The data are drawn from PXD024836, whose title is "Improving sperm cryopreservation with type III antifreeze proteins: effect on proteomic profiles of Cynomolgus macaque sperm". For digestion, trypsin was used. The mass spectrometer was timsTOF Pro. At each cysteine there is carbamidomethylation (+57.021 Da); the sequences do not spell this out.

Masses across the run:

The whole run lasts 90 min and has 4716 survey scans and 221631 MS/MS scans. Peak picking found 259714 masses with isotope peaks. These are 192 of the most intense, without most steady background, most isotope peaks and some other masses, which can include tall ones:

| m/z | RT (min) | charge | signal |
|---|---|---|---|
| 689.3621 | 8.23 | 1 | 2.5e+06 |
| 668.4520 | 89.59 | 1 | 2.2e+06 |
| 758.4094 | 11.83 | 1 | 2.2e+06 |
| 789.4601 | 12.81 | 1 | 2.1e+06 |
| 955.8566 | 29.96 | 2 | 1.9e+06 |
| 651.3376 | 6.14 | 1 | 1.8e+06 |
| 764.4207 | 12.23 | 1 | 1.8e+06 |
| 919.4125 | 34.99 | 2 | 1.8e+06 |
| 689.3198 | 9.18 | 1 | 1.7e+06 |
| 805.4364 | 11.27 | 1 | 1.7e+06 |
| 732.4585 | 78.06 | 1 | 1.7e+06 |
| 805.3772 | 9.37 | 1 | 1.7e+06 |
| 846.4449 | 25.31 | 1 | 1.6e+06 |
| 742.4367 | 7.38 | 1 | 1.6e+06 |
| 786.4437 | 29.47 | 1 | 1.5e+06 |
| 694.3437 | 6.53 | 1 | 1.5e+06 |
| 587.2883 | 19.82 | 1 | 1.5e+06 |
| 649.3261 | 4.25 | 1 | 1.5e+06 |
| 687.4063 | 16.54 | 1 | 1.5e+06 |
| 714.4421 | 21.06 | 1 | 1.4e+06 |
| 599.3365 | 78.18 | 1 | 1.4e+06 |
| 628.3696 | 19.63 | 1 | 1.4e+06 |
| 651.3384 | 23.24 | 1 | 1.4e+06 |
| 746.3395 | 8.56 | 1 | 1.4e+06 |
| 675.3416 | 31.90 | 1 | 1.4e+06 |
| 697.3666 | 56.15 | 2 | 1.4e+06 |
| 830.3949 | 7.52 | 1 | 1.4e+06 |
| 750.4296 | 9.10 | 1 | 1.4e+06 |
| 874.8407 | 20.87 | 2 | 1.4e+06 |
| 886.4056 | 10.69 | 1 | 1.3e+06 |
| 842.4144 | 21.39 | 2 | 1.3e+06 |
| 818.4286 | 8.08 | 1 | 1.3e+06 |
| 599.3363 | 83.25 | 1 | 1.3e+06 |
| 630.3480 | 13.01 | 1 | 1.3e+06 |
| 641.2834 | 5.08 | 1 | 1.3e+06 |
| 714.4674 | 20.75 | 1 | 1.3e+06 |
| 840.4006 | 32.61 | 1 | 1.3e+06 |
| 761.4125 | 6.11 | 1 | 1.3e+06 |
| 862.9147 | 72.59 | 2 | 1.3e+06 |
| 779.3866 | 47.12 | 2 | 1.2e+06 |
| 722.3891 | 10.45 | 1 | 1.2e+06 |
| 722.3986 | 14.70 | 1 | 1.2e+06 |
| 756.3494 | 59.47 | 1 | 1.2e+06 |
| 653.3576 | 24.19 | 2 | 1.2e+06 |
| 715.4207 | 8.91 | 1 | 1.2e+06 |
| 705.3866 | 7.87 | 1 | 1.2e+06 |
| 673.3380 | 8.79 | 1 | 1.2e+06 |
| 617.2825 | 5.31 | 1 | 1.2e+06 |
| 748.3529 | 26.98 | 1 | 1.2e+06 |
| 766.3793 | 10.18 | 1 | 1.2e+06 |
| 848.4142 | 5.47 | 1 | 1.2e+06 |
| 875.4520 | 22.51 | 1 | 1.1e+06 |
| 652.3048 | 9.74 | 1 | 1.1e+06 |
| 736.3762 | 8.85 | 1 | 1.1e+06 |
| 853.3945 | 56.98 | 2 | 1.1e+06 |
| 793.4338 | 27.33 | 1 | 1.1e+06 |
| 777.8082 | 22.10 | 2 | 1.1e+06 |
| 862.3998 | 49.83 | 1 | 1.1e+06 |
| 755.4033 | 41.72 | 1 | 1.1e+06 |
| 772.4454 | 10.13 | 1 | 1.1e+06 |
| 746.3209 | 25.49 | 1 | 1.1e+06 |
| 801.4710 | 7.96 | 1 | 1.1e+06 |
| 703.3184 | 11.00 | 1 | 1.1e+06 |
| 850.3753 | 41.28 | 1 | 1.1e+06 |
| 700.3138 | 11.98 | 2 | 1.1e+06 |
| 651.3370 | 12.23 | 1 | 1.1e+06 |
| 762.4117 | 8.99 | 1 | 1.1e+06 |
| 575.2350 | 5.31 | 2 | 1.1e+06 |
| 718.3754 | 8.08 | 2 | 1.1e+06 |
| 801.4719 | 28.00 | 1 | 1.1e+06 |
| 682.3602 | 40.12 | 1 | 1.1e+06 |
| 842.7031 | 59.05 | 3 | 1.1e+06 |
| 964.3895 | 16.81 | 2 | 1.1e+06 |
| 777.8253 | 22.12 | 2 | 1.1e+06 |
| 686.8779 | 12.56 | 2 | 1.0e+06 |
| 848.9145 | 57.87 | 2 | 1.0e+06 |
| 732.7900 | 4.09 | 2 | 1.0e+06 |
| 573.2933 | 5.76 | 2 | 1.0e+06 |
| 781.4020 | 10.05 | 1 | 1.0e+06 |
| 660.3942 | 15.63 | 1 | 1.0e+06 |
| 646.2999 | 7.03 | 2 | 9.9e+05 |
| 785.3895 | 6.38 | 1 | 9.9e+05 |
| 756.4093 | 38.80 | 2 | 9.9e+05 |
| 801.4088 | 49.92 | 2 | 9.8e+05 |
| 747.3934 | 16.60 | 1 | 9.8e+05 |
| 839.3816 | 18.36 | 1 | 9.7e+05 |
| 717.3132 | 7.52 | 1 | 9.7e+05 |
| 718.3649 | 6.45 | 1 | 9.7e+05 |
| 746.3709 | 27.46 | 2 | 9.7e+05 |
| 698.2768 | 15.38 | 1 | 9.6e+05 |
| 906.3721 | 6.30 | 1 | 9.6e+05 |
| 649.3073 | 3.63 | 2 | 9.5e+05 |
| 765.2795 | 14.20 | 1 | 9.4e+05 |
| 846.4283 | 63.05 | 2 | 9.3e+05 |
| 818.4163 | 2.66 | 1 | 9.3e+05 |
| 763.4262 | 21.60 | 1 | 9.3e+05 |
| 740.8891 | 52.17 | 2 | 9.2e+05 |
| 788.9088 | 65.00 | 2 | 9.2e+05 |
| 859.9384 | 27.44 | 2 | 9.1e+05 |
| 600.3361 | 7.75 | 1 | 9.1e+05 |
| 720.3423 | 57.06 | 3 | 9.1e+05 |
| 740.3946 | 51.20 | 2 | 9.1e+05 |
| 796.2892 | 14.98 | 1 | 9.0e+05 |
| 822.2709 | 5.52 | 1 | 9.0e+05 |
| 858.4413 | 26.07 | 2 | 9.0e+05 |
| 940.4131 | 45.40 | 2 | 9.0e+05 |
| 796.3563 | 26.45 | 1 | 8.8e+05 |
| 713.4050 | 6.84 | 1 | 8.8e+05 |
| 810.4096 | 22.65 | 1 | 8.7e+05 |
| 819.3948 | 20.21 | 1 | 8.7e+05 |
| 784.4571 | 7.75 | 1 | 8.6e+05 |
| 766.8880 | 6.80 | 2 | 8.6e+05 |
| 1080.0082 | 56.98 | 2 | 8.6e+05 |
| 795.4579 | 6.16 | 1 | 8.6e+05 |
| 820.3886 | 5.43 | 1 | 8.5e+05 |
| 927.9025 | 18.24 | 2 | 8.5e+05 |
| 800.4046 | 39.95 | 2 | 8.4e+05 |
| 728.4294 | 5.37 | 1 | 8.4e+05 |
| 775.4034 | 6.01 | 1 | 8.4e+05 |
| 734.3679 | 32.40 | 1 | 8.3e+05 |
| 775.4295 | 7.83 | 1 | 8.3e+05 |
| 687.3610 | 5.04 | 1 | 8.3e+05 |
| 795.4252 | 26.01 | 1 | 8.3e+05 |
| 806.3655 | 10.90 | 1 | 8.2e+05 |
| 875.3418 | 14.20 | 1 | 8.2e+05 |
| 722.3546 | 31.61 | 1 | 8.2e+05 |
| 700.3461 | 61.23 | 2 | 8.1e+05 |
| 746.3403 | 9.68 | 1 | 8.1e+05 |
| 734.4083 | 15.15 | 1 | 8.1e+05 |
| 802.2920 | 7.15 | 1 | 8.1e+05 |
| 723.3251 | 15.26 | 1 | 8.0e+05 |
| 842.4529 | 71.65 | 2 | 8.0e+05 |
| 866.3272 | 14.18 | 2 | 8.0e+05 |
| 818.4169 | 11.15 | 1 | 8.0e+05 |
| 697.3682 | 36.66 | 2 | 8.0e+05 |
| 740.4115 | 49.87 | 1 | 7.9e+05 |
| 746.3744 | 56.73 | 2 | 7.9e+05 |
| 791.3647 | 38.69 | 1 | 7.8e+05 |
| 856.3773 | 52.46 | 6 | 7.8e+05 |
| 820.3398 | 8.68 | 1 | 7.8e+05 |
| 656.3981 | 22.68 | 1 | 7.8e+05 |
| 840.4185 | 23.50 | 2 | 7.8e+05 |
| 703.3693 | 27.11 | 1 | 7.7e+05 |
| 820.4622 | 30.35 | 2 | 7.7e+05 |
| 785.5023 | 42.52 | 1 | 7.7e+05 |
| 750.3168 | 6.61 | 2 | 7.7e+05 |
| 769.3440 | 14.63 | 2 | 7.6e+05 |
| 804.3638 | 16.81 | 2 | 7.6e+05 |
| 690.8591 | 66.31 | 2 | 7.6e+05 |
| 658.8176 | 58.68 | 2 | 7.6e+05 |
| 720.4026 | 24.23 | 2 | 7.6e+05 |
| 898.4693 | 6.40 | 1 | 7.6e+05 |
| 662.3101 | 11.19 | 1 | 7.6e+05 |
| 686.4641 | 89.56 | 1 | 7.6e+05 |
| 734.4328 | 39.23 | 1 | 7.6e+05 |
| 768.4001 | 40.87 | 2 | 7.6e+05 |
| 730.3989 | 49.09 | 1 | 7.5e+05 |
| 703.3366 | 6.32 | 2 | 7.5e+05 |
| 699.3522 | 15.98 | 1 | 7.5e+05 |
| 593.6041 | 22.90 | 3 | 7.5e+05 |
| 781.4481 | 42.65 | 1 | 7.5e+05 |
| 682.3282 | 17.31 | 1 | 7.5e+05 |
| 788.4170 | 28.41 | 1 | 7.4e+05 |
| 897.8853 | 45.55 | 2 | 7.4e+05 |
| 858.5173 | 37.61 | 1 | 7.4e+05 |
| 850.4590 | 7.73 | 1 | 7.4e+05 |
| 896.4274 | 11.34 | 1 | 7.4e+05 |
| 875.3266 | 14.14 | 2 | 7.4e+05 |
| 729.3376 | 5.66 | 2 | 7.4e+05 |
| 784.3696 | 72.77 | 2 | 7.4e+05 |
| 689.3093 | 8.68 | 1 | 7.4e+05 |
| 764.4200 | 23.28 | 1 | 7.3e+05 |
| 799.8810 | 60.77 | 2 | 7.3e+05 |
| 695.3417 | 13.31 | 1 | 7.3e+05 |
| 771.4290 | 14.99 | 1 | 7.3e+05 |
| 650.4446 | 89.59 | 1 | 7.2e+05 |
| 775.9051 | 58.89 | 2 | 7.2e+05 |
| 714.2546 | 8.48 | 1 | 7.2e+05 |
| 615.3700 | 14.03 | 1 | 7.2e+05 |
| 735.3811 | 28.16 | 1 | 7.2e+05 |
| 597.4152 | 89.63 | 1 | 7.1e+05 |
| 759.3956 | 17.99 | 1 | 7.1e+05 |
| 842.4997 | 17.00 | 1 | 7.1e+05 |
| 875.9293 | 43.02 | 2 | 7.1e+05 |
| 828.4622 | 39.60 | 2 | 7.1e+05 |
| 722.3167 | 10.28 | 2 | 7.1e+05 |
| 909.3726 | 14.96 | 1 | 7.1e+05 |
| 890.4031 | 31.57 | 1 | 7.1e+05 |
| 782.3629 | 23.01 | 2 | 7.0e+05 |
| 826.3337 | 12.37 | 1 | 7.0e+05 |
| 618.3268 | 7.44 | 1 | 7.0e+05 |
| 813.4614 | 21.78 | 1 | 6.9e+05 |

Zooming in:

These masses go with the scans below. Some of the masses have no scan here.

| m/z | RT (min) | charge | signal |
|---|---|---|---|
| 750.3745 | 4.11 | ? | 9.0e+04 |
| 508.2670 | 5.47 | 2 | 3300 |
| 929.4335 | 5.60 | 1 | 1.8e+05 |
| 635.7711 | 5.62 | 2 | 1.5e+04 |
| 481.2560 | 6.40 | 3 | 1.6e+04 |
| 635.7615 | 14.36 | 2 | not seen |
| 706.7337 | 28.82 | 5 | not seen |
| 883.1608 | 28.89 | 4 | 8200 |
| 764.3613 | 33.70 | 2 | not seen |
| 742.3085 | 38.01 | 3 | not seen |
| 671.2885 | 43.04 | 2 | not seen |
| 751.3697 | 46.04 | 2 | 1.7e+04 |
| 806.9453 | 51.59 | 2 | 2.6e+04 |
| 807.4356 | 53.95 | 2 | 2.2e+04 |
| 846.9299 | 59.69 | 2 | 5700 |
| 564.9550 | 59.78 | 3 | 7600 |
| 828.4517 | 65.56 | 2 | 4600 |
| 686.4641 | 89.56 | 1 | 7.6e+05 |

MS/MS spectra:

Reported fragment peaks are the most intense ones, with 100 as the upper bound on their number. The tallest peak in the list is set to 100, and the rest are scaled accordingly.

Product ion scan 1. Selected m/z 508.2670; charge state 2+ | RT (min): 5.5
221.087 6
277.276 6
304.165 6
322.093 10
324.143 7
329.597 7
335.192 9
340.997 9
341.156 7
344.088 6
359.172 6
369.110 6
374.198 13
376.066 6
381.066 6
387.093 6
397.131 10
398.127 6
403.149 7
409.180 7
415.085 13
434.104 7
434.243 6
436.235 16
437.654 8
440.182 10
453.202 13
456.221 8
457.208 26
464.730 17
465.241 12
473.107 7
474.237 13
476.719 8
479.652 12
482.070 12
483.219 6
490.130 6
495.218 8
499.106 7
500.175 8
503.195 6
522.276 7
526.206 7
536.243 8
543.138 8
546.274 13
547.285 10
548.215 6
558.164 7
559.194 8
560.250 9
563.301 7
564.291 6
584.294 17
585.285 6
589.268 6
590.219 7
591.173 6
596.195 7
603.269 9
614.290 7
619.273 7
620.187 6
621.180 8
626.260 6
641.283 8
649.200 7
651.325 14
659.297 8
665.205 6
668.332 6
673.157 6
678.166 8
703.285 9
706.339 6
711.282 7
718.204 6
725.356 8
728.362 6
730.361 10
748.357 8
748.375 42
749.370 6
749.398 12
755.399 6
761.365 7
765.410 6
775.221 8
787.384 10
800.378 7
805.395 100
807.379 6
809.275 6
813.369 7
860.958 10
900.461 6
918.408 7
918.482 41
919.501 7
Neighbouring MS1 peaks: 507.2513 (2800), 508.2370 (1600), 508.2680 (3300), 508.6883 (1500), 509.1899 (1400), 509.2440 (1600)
Peptide call: PLGPSQTTSK
Match probability: 99%
Assignments: y3 335.192; y4 436.235; y5-H2O 546.274; y5 564.291; y6 651.325; y7-H2O 730.361; y7 748.375; y8-H2O 787.384; y8 805.395; y9-H2O 900.461; y9 918.482

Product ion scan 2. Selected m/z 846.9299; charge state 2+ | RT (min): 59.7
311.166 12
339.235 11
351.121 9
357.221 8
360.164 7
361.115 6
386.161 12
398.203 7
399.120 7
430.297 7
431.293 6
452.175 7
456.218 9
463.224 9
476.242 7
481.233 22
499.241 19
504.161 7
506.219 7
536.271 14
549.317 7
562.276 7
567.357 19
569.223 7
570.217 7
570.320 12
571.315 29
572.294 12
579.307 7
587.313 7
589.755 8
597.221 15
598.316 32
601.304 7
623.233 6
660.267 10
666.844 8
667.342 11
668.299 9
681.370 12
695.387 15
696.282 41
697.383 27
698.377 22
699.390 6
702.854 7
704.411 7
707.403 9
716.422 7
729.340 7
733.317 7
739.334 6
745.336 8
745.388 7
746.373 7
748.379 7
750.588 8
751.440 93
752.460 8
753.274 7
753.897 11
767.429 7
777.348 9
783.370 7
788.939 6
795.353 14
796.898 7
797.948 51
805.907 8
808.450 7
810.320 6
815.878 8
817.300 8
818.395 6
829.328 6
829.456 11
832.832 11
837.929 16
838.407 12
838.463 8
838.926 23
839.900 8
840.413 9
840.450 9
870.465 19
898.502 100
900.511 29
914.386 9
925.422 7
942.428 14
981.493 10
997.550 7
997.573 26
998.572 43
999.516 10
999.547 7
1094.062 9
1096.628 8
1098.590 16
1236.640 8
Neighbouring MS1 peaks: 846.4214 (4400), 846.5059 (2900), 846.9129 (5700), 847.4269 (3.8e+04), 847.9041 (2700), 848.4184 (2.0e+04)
Peptide call: TSQS(+79.97)LVVFPSHLLGK
Match probability: 60%
Could also be: TS(+79.97)QSLVVFPSHLLGK, probability 30%; T(+79.97)SQSLVVFPSHLLGK, probability 10%
Assignments (first sequence): b4-H3PO4 386.161; y4 430.297; b5-H3PO4 499.241; y5 567.357; a5 569.223; b5 597.221; b6-H3PO4 598.316; a6 668.299; b6 696.282; b7-H3PO4 697.383; y7 751.440; b7-H2O 777.348; b7 795.353; p-H3PO4^2 797.948; p-H2O^2 837.929; p-NH3^2 838.407; y8 898.502; b8 942.428; y9 997.573; y10 1096.628

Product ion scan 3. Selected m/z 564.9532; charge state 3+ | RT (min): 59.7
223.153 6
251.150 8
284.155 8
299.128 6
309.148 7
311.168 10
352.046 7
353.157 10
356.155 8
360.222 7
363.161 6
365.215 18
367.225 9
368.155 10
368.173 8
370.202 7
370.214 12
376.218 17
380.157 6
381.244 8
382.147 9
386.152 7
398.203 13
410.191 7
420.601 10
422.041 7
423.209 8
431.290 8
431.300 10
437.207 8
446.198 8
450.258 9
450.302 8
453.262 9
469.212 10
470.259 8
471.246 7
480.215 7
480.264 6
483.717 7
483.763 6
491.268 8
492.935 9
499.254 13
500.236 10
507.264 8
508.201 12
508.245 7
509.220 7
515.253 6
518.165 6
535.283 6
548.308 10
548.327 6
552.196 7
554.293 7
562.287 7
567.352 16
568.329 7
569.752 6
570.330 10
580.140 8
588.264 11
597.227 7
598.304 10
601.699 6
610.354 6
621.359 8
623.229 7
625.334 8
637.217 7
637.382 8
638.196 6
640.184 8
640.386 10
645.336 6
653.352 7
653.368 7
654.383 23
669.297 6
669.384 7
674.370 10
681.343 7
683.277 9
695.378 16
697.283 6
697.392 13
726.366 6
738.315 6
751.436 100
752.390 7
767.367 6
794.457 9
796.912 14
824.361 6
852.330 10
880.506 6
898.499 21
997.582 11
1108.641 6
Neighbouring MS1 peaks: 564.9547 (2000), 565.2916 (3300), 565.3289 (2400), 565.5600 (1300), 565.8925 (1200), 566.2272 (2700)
Peptide call: TS(+79.97)QSLVVFPSHLLGK
Match probability: 40%
Could also be: TSQS(+79.97)LVVFPSHLLGK, probability 40%; T(+79.97)SQSLVVFPSHLLGK, probability 10%
Assignments (first sequence): b3-H3PO4 299.128; y7^2 376.218; internal FPSH 469.212; internal PSHLL 548.308; y5 567.352; b5 597.227; b6-H3PO4 598.304; y6 654.383; y7 751.436; y8 898.499; y9 997.582

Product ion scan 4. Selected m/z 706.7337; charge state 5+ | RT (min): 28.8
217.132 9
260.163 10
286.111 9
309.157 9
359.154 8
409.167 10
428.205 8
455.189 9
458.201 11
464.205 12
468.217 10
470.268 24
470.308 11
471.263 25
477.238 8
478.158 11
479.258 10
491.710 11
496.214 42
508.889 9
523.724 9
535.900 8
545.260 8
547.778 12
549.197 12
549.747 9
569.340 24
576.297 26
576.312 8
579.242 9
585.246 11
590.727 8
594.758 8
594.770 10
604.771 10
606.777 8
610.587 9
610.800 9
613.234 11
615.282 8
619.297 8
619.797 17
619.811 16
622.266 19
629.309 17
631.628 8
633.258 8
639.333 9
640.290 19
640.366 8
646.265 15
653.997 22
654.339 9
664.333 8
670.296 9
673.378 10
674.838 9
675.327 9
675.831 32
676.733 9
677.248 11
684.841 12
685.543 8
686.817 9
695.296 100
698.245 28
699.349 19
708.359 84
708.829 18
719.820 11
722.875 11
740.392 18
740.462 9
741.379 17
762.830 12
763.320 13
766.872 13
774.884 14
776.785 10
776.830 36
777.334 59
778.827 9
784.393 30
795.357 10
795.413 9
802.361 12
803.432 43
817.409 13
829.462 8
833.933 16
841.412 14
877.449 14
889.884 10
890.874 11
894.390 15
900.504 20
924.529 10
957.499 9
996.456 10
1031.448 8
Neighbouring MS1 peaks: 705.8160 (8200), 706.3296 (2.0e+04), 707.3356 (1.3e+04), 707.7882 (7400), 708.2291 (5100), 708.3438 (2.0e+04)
Peptide call: SEAAHPTTPHSASDYPQSVSLQSGPGHYAVPTPR
Match probability: 90%
Assignments: b4 359.154; a5 468.217; y4 470.268; b5 496.214; y10^2 547.778; b11-H2O^2 549.747; y5 569.340; y11^2 576.297; y12-H2O^2 610.800; y12^2 619.811; b18^3 622.266; y6 640.366; y13-H2O^2 674.838; y13-NH3^2 675.327; b14^2 695.296; y14^2 740.392; y15-H2O^2 774.884; b15^2 776.830; b15^2 M+1 777.334; b8 795.357; y7 803.432

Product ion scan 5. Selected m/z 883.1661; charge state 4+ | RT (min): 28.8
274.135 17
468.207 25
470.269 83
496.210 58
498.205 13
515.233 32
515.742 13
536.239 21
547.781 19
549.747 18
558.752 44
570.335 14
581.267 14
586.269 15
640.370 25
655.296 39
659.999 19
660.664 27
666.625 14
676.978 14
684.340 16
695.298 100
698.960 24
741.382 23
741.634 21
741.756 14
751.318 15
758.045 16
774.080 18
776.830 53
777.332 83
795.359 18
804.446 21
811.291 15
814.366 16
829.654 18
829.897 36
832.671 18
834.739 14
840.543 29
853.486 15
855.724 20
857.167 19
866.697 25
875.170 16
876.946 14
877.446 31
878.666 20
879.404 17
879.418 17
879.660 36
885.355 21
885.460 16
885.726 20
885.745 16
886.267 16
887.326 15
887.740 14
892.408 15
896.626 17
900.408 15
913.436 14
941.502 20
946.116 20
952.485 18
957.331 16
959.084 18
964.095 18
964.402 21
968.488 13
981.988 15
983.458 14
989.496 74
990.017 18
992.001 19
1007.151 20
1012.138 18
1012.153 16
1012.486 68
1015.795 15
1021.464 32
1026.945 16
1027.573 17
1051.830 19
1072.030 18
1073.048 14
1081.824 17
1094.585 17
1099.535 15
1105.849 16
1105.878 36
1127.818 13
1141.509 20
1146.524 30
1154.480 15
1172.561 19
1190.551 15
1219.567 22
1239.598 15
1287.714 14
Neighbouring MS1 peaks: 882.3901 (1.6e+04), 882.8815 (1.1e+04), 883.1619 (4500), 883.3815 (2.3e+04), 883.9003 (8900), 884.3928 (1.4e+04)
The same neutral mass as scan 4, at another charge and at about the same time. The peaks in common include scan 4's b5, b8, b14^2, b15^2, y4, y6 and y10^2.
Peptide call: SEAAHPTTPHSASDYPQSVSLQSGPGHYAVPTPR
Match probability: 90%
Assignments: internal SVS 274.135; y4 470.269; b5 496.210; b10^2 515.233; y10^2 547.781; b11-H2O^2 549.747; b11^2 558.752; y6 640.370; b19^3 655.296; y19^3 659.999; b14^2 695.298; b15^2 776.830; b8-H2O 777.332; b8 795.359; y17^2 876.946; p-H2O^4 878.666; b9 892.408; y27^3 946.116; b28^3 964.095; y19^2 989.496; y29^3 1012.153; b22^2 1146.524

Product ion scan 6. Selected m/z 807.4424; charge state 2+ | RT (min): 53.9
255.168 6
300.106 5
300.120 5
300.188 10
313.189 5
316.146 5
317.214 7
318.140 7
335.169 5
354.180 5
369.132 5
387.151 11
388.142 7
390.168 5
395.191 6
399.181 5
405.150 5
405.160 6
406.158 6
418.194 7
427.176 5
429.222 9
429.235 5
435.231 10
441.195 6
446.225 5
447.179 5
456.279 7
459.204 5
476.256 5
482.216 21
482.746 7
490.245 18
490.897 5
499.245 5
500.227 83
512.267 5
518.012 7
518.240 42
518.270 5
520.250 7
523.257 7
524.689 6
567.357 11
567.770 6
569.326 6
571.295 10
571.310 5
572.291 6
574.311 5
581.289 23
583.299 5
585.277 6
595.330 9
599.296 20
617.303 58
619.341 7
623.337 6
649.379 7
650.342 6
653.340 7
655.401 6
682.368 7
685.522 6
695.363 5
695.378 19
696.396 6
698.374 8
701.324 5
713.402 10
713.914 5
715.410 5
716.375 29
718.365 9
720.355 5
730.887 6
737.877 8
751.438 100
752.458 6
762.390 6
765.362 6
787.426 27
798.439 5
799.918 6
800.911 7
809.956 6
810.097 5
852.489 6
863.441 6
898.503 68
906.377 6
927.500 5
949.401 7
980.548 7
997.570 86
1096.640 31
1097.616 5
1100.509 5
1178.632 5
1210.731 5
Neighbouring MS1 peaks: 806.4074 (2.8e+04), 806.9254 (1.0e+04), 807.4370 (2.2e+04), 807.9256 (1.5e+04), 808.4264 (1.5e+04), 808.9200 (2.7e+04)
Peptide call: TSQ(+0.98)SLVVFPSHLLGK
Match probability: 98%
Assignments: y3-NH3 300.188; y3 317.214; b4-H2O 387.151; b4 405.160; internal PSHL 435.231; a5 490.245; b5-H2O 500.227; b5 518.240; y5 567.357; b6-H2O 599.296; b6 617.303; y13^2 713.402; b7 716.375; y7 751.438; p-H2O^2 798.439; b8 863.441; y8 898.503; y9-NH3 980.548; y9 997.570; y10 1096.640

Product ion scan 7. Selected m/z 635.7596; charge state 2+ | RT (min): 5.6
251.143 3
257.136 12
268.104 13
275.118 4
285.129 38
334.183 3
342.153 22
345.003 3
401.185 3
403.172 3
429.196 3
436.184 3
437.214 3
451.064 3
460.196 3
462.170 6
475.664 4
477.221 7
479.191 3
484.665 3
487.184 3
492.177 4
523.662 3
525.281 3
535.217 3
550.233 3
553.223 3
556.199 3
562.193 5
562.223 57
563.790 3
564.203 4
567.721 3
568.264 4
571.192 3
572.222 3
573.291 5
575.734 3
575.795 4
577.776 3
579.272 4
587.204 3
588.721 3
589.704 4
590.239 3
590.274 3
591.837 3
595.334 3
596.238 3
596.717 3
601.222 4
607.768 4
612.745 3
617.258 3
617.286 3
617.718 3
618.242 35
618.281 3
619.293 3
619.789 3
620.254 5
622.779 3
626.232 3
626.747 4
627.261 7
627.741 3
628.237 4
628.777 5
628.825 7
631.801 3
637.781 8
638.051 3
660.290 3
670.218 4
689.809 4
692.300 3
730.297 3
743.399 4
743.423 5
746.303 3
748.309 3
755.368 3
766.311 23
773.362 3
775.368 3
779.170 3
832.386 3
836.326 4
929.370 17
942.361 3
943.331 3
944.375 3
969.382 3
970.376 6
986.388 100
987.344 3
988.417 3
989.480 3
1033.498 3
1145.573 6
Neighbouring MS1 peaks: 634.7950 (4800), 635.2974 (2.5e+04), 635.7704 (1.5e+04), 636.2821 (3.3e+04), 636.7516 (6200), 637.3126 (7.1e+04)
Peptide call: FHGYESACSGR
Match probability: 99%
Assignments: a2 257.136; b2 285.129; b3 342.153; y4-NH3 462.170; y4 479.191; internal HGYE 487.184; y5 550.233; y10-H2O^2 553.223; y10^2 562.223; p-H2O^2 626.747; y7 766.311; y8 929.370; y9 986.388

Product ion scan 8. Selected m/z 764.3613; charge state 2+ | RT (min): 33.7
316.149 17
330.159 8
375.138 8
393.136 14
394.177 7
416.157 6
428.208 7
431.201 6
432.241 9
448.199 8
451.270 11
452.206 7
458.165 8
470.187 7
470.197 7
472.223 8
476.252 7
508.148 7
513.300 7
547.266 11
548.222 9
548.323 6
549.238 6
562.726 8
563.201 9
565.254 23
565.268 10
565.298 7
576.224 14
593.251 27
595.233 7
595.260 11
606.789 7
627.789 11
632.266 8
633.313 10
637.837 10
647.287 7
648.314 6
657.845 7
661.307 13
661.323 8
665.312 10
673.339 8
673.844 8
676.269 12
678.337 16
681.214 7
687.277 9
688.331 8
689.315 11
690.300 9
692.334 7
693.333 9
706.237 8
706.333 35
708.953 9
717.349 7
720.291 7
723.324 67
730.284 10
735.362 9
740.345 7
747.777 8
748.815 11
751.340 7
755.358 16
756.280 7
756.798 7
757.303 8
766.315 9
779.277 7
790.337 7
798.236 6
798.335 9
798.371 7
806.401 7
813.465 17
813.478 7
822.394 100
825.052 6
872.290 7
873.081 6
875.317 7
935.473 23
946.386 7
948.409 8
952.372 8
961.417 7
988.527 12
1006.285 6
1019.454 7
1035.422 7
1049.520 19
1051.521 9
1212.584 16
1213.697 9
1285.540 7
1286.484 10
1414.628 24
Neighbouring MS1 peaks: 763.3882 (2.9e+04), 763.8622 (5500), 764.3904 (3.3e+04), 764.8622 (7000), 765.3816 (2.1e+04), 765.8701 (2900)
Peptide call: LSDYNIVCSSEIK
Match probability: 99%
Assignments: b3 316.149; internal DYN 393.136; a5 565.254; b5-NH3 576.224; b5 593.251; y10^2 606.789; a6 678.337; b6-H2O 688.331; b6-NH3 689.315; b6 706.333; y6 723.324; p-H2O^2 755.358; y7 822.394; y8 935.473; b8-NH3 948.409; b9-NH3 1035.422; y9 1049.520; y10 1212.584; y12 1414.628

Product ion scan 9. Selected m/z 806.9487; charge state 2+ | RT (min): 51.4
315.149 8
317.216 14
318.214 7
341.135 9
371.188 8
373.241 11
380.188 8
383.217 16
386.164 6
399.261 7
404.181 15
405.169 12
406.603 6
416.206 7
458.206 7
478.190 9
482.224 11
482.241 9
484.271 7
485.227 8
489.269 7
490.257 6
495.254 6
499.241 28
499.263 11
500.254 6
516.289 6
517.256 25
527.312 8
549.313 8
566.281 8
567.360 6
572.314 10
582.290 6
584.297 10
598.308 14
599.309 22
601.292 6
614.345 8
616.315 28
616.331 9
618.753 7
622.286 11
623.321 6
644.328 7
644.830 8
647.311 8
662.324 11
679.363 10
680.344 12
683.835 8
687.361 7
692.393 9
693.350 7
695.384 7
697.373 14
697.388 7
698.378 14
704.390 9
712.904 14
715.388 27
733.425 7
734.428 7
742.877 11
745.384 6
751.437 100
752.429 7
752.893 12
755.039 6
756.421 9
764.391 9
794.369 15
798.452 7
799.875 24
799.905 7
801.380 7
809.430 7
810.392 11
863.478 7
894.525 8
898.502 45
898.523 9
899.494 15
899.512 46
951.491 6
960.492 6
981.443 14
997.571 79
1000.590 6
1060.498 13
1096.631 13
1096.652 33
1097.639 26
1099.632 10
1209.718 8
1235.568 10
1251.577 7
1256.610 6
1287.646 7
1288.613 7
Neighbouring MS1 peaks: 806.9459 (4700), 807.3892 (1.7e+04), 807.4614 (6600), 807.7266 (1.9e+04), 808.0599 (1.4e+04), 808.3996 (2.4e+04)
Relative to scan 6, the neutral mass is about 0.99 Da lighter. The peaks in common include scan 6's y3, y5, y7, y8, y9 and y10. Shifted by that mass, divided by the ion's charge: that scan's b4 to 404.181, b5 to 517.256, b7 to 715.388, y13^2 to 712.904.
Peptide call: TSQSLVVFPSHLLGK
Match probability: 99%
Assignments: y3 317.216; b4-H2O 386.164; b4 404.181; b5-H2O 499.241; b5 517.256; y5 567.360; b6-H2O 598.308; b6-NH3 599.309; b6 616.331; b7-H2O 697.388; b7-NH3 698.378; y13-NH3^2 704.390; y13^2 712.904; b7 715.388; y7-H2O 733.425; y7-NH3 734.428; y7 751.437; y14^2 756.421; p-NH3^2 798.452; y8 898.523; y9 997.571; y10 1096.652; y11 1209.718

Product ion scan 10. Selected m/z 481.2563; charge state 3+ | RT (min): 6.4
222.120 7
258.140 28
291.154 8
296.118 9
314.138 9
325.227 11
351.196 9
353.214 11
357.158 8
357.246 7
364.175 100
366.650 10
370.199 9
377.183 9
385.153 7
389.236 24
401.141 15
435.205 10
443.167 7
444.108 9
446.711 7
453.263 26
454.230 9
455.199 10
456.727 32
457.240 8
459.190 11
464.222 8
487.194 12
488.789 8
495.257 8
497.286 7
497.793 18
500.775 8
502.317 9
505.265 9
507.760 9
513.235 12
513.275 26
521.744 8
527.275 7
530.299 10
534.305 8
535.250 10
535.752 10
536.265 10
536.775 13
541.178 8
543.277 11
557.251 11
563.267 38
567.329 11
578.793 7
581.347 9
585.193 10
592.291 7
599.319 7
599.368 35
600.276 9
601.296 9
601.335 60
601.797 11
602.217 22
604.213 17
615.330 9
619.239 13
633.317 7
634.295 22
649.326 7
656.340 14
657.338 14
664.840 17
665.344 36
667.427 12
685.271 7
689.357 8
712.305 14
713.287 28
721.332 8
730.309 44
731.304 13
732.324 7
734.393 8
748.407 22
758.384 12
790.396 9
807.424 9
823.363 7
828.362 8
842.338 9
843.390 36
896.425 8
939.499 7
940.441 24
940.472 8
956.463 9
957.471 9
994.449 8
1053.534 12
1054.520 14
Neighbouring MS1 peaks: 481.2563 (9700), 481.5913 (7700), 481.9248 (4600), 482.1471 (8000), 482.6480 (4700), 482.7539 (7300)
Peptide call: EKYDGHLPIEIK
Match probability: 50%
Assignments: b2 258.140; y3 389.236; y4 502.317; y5 599.368; b6-H2O 712.305; b6-NH3 713.287; b6 730.309; b7 843.390; b8 940.441; b9 1053.534

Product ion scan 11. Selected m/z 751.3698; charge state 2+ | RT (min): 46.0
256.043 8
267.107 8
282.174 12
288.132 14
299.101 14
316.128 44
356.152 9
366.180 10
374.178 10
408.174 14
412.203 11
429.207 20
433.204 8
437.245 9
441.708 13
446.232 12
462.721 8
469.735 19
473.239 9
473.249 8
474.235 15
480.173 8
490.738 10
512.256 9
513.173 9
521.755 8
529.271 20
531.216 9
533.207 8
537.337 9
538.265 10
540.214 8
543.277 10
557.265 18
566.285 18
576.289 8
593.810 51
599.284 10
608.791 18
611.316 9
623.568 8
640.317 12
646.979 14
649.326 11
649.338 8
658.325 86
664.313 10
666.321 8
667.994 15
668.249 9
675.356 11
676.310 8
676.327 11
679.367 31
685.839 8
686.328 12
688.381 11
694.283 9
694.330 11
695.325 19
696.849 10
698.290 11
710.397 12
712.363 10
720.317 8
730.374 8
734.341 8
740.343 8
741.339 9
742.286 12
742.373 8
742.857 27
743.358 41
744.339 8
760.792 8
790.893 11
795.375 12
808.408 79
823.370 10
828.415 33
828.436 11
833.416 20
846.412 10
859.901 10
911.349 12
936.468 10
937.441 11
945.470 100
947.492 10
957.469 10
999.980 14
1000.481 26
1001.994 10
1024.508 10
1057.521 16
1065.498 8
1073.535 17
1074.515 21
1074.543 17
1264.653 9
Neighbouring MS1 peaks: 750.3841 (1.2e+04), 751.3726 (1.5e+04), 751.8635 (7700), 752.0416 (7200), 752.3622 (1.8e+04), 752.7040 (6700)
Peptide call: WELQHEIEVYR
Match probability: 99%
Assignments: a2 288.132; b2 316.128; b3 429.207; y3 437.245; y7^2 473.239; a4 529.271; b4 557.265; y4 566.285; y9^2 593.810; y10-H2O^2 649.326; y10^2 658.325; b10^2 664.313; b5-H2O 676.327; y5 679.367; b5 694.330; p-H2O^2 742.373; p-NH3^2 742.857; p-NH3^2 M+1 743.358; a6 795.375; y6 808.408; b6 823.370; b7 936.468; y7 945.470; b8 1065.498; y8 1073.535; y8 M+1 1074.543

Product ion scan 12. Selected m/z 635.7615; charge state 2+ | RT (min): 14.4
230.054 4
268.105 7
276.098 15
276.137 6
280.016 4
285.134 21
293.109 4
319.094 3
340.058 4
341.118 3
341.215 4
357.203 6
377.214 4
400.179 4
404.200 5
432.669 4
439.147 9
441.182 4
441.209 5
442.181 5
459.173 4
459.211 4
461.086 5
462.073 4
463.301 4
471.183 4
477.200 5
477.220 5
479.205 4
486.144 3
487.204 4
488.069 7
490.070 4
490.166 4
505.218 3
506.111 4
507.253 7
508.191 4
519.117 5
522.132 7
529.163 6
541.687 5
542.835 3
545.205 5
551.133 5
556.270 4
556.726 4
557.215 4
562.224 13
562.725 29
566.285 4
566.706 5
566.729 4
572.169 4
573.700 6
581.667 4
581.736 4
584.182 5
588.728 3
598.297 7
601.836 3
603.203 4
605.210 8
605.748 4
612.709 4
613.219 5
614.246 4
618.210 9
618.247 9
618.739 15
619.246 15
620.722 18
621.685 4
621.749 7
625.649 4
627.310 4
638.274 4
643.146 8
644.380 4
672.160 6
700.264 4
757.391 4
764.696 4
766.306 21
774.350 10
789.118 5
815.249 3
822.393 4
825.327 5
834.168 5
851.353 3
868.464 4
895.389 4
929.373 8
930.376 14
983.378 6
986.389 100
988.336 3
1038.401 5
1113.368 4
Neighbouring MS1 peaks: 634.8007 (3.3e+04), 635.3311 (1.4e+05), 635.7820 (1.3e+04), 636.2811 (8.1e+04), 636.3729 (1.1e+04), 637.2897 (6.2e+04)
The same precursor as scan 7, but 9 min later. Recurring here: that scan's b2, y7, y8, y9 and y10^2.
Peptide call: FHGYESACSGR
Match probability: 99%
Assignments: b2 285.134; a4 477.220; y4 479.205; b4-H2O 487.204; b4 505.218; y10^2 562.224; y7 766.306; y8 929.373; y9 986.389

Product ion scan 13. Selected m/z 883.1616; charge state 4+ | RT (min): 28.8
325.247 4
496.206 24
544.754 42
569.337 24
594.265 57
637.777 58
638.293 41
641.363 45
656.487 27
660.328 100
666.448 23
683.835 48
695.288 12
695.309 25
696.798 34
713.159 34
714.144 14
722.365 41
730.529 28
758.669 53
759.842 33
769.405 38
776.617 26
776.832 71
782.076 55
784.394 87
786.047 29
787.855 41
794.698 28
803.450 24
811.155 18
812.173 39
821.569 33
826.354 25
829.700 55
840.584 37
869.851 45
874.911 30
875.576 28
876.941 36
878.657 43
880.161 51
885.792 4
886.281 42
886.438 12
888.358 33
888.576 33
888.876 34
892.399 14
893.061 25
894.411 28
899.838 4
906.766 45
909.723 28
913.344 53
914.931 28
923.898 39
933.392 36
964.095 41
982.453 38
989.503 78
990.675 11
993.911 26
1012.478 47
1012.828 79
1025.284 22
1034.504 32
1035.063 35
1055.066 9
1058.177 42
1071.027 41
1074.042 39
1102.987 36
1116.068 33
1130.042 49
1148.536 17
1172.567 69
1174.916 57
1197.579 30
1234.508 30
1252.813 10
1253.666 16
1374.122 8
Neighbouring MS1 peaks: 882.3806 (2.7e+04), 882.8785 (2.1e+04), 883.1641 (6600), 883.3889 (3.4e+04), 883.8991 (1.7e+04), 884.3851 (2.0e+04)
The same neutral mass as scan 4, in a different charge state and at about the same time. Recurring here: that scan's b5, b14^2, b15^2, y5 and y7.
Peptide call: SEAAHPTTPHSASDYPQSVSLQSGPGHYAVPTPR
Match probability: 90%
Assignments: b5 496.206; y5 569.337; b12^2 594.265; b13^2 637.777; y13^2 683.835; b14^2 695.309; b15^2 776.832; y7 803.450; y17^2 876.941; p-H2O^4 878.657; b9 892.399; b18-H2O^2 923.898; b28^3 964.095; b19^2 982.453; y19^2 989.503; y20^2 1071.027

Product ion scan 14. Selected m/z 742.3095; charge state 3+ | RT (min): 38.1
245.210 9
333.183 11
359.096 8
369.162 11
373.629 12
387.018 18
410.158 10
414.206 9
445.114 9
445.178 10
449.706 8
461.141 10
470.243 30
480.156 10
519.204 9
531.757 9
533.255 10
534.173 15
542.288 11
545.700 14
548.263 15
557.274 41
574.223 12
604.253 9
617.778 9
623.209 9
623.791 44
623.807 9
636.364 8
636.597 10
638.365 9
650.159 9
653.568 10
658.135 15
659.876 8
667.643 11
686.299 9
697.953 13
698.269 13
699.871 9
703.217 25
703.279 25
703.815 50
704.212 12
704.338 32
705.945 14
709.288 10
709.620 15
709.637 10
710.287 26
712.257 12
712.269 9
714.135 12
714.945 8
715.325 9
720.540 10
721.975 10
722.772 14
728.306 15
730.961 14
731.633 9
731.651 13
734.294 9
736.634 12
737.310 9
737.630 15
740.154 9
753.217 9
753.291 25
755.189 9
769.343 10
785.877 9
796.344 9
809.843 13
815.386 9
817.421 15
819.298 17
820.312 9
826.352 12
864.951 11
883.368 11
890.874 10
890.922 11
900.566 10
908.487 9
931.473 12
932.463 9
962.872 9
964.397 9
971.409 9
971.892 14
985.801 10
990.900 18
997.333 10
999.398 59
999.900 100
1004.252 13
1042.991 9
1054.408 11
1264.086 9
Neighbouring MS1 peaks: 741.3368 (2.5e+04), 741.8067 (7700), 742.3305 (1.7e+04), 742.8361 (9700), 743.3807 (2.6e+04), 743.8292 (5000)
Peptide call: VQGCENMCPSMNLFSHGTR
Match probability: 99%
Assignments: y3 333.183; b4 445.178; internal GCEN 461.141; y4 470.243; y9^2 531.757; y5 557.274; b5 574.223; y11^2 623.807; y12^2 703.815; y6 704.338; y18^3 709.288; y18^3 M+1 709.620; p-NH3^3 736.634; y13^2 769.343; y7 817.421; b7 819.298; y14^2 826.352; y15^2 890.874; y8 931.473; y17-NH3^2 990.900; y17^2 999.398; y17^2 M+1 999.900; y18-H2O^2 1054.408

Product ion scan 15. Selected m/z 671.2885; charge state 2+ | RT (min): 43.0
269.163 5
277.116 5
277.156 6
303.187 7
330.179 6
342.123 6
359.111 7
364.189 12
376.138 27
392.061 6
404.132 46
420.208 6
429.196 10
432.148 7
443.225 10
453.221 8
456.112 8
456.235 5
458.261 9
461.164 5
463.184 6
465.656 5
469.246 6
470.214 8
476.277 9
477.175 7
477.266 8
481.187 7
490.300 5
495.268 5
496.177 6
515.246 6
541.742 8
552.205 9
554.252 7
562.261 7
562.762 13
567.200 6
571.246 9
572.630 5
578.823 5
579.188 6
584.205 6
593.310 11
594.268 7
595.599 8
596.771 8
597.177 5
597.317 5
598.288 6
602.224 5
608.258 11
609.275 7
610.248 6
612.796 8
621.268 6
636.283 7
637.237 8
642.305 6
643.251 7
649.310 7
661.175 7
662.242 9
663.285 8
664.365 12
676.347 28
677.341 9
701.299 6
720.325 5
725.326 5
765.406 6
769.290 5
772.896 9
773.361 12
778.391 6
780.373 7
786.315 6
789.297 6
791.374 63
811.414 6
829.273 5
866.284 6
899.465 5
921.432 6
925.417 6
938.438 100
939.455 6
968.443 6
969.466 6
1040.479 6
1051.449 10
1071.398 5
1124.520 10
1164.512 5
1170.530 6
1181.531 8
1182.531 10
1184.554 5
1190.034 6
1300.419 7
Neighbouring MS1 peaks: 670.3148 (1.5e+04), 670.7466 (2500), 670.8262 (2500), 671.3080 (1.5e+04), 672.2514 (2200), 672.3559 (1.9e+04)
Peptide call: CGWFDAELSEK
Match probability: 99%
Assignments: a3 376.138; b3 404.132; internal DAEL 429.196; y4-H2O 458.261; y9-NH3^2 554.252; y9^2 562.762; y6 676.347; y7-H2O 773.361; y7 791.374; y8 938.438; y9 1124.520; y10-NH3 1164.512; y10 1181.531; y10 M+1 1182.531

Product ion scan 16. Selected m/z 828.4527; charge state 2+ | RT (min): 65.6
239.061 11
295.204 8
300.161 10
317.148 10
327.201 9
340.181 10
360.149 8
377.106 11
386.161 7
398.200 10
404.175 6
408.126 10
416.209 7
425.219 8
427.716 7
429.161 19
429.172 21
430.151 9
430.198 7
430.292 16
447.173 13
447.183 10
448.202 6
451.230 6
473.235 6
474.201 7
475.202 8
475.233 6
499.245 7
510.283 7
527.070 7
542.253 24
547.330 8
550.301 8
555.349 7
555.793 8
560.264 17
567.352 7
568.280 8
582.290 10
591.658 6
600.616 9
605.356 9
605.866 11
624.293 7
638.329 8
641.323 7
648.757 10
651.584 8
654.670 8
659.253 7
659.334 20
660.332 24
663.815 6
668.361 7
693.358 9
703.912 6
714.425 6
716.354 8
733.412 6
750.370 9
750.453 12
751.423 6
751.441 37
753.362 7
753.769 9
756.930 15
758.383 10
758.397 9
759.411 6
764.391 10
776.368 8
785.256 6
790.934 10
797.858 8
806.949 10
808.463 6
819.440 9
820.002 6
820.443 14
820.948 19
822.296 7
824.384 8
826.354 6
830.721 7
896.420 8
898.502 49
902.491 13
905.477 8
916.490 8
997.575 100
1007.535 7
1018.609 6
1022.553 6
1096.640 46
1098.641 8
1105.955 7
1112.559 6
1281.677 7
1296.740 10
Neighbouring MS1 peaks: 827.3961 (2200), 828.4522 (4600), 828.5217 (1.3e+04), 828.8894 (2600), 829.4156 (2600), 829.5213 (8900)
Against scan 9, the neutral mass is about 43.01 Da heavier. The peaks in common include that scan's y5, y7, y8, y9 and y10. Shifted by that mass: scan 9's b4 to 447.183, b5 to 560.264, b6 to 659.334, b7 to 758.397.
Peptide call: (+43.01)-TSQSLVVFPSHLLGK
Match probability: 70%
Assignments: b3 360.149; internal SQSL 416.209; b4-H2O 429.172; b4-NH3 430.151; y4 430.292; b4 447.183; b5-H2O 542.253; b5 560.264; y5 567.352; y11^2 605.356; b6-H2O 641.323; b6 659.334; y13-H2O^2 703.912; y7 751.441; b7 758.397; p-H2O^2 819.440; y8 898.502; b8 905.477; y9 997.575; y10 1096.640; y12 1296.740

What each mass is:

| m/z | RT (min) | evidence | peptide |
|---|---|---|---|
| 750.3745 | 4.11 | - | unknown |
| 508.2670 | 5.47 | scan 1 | PLGPSQTTSK |
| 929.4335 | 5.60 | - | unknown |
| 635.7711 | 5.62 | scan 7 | FHGYESACSGR |
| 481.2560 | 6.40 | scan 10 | EKYDGHLPIEIK (only a guess) |
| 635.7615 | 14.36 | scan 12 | FHGYESACSGR |
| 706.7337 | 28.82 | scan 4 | SEAAHPTTPHSASDYPQSVSLQSGPGHYAVPTPR |
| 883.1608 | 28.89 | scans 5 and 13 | SEAAHPTTPHSASDYPQSVSLQSGPGHYAVPTPR |
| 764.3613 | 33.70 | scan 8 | LSDYNIVCSSEIK |
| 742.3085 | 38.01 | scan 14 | VQGCENMCPSMNLFSHGTR |
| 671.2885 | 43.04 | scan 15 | CGWFDAELSEK |
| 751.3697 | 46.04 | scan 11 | WELQHEIEVYR |
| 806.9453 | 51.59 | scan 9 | TSQSLVVFPSHLLGK |
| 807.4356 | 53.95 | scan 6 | TSQ(+0.98)SLVVFPSHLLGK |
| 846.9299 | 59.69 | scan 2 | TSQS(+79.97)LVVFPSHLLGK (site uncertain) |
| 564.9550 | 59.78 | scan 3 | TS(+79.97)QSLVVFPSHLLGK (site uncertain) |
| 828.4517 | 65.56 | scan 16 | (+43.01)-TSQSLVVFPSHLLGK (uncertain) |
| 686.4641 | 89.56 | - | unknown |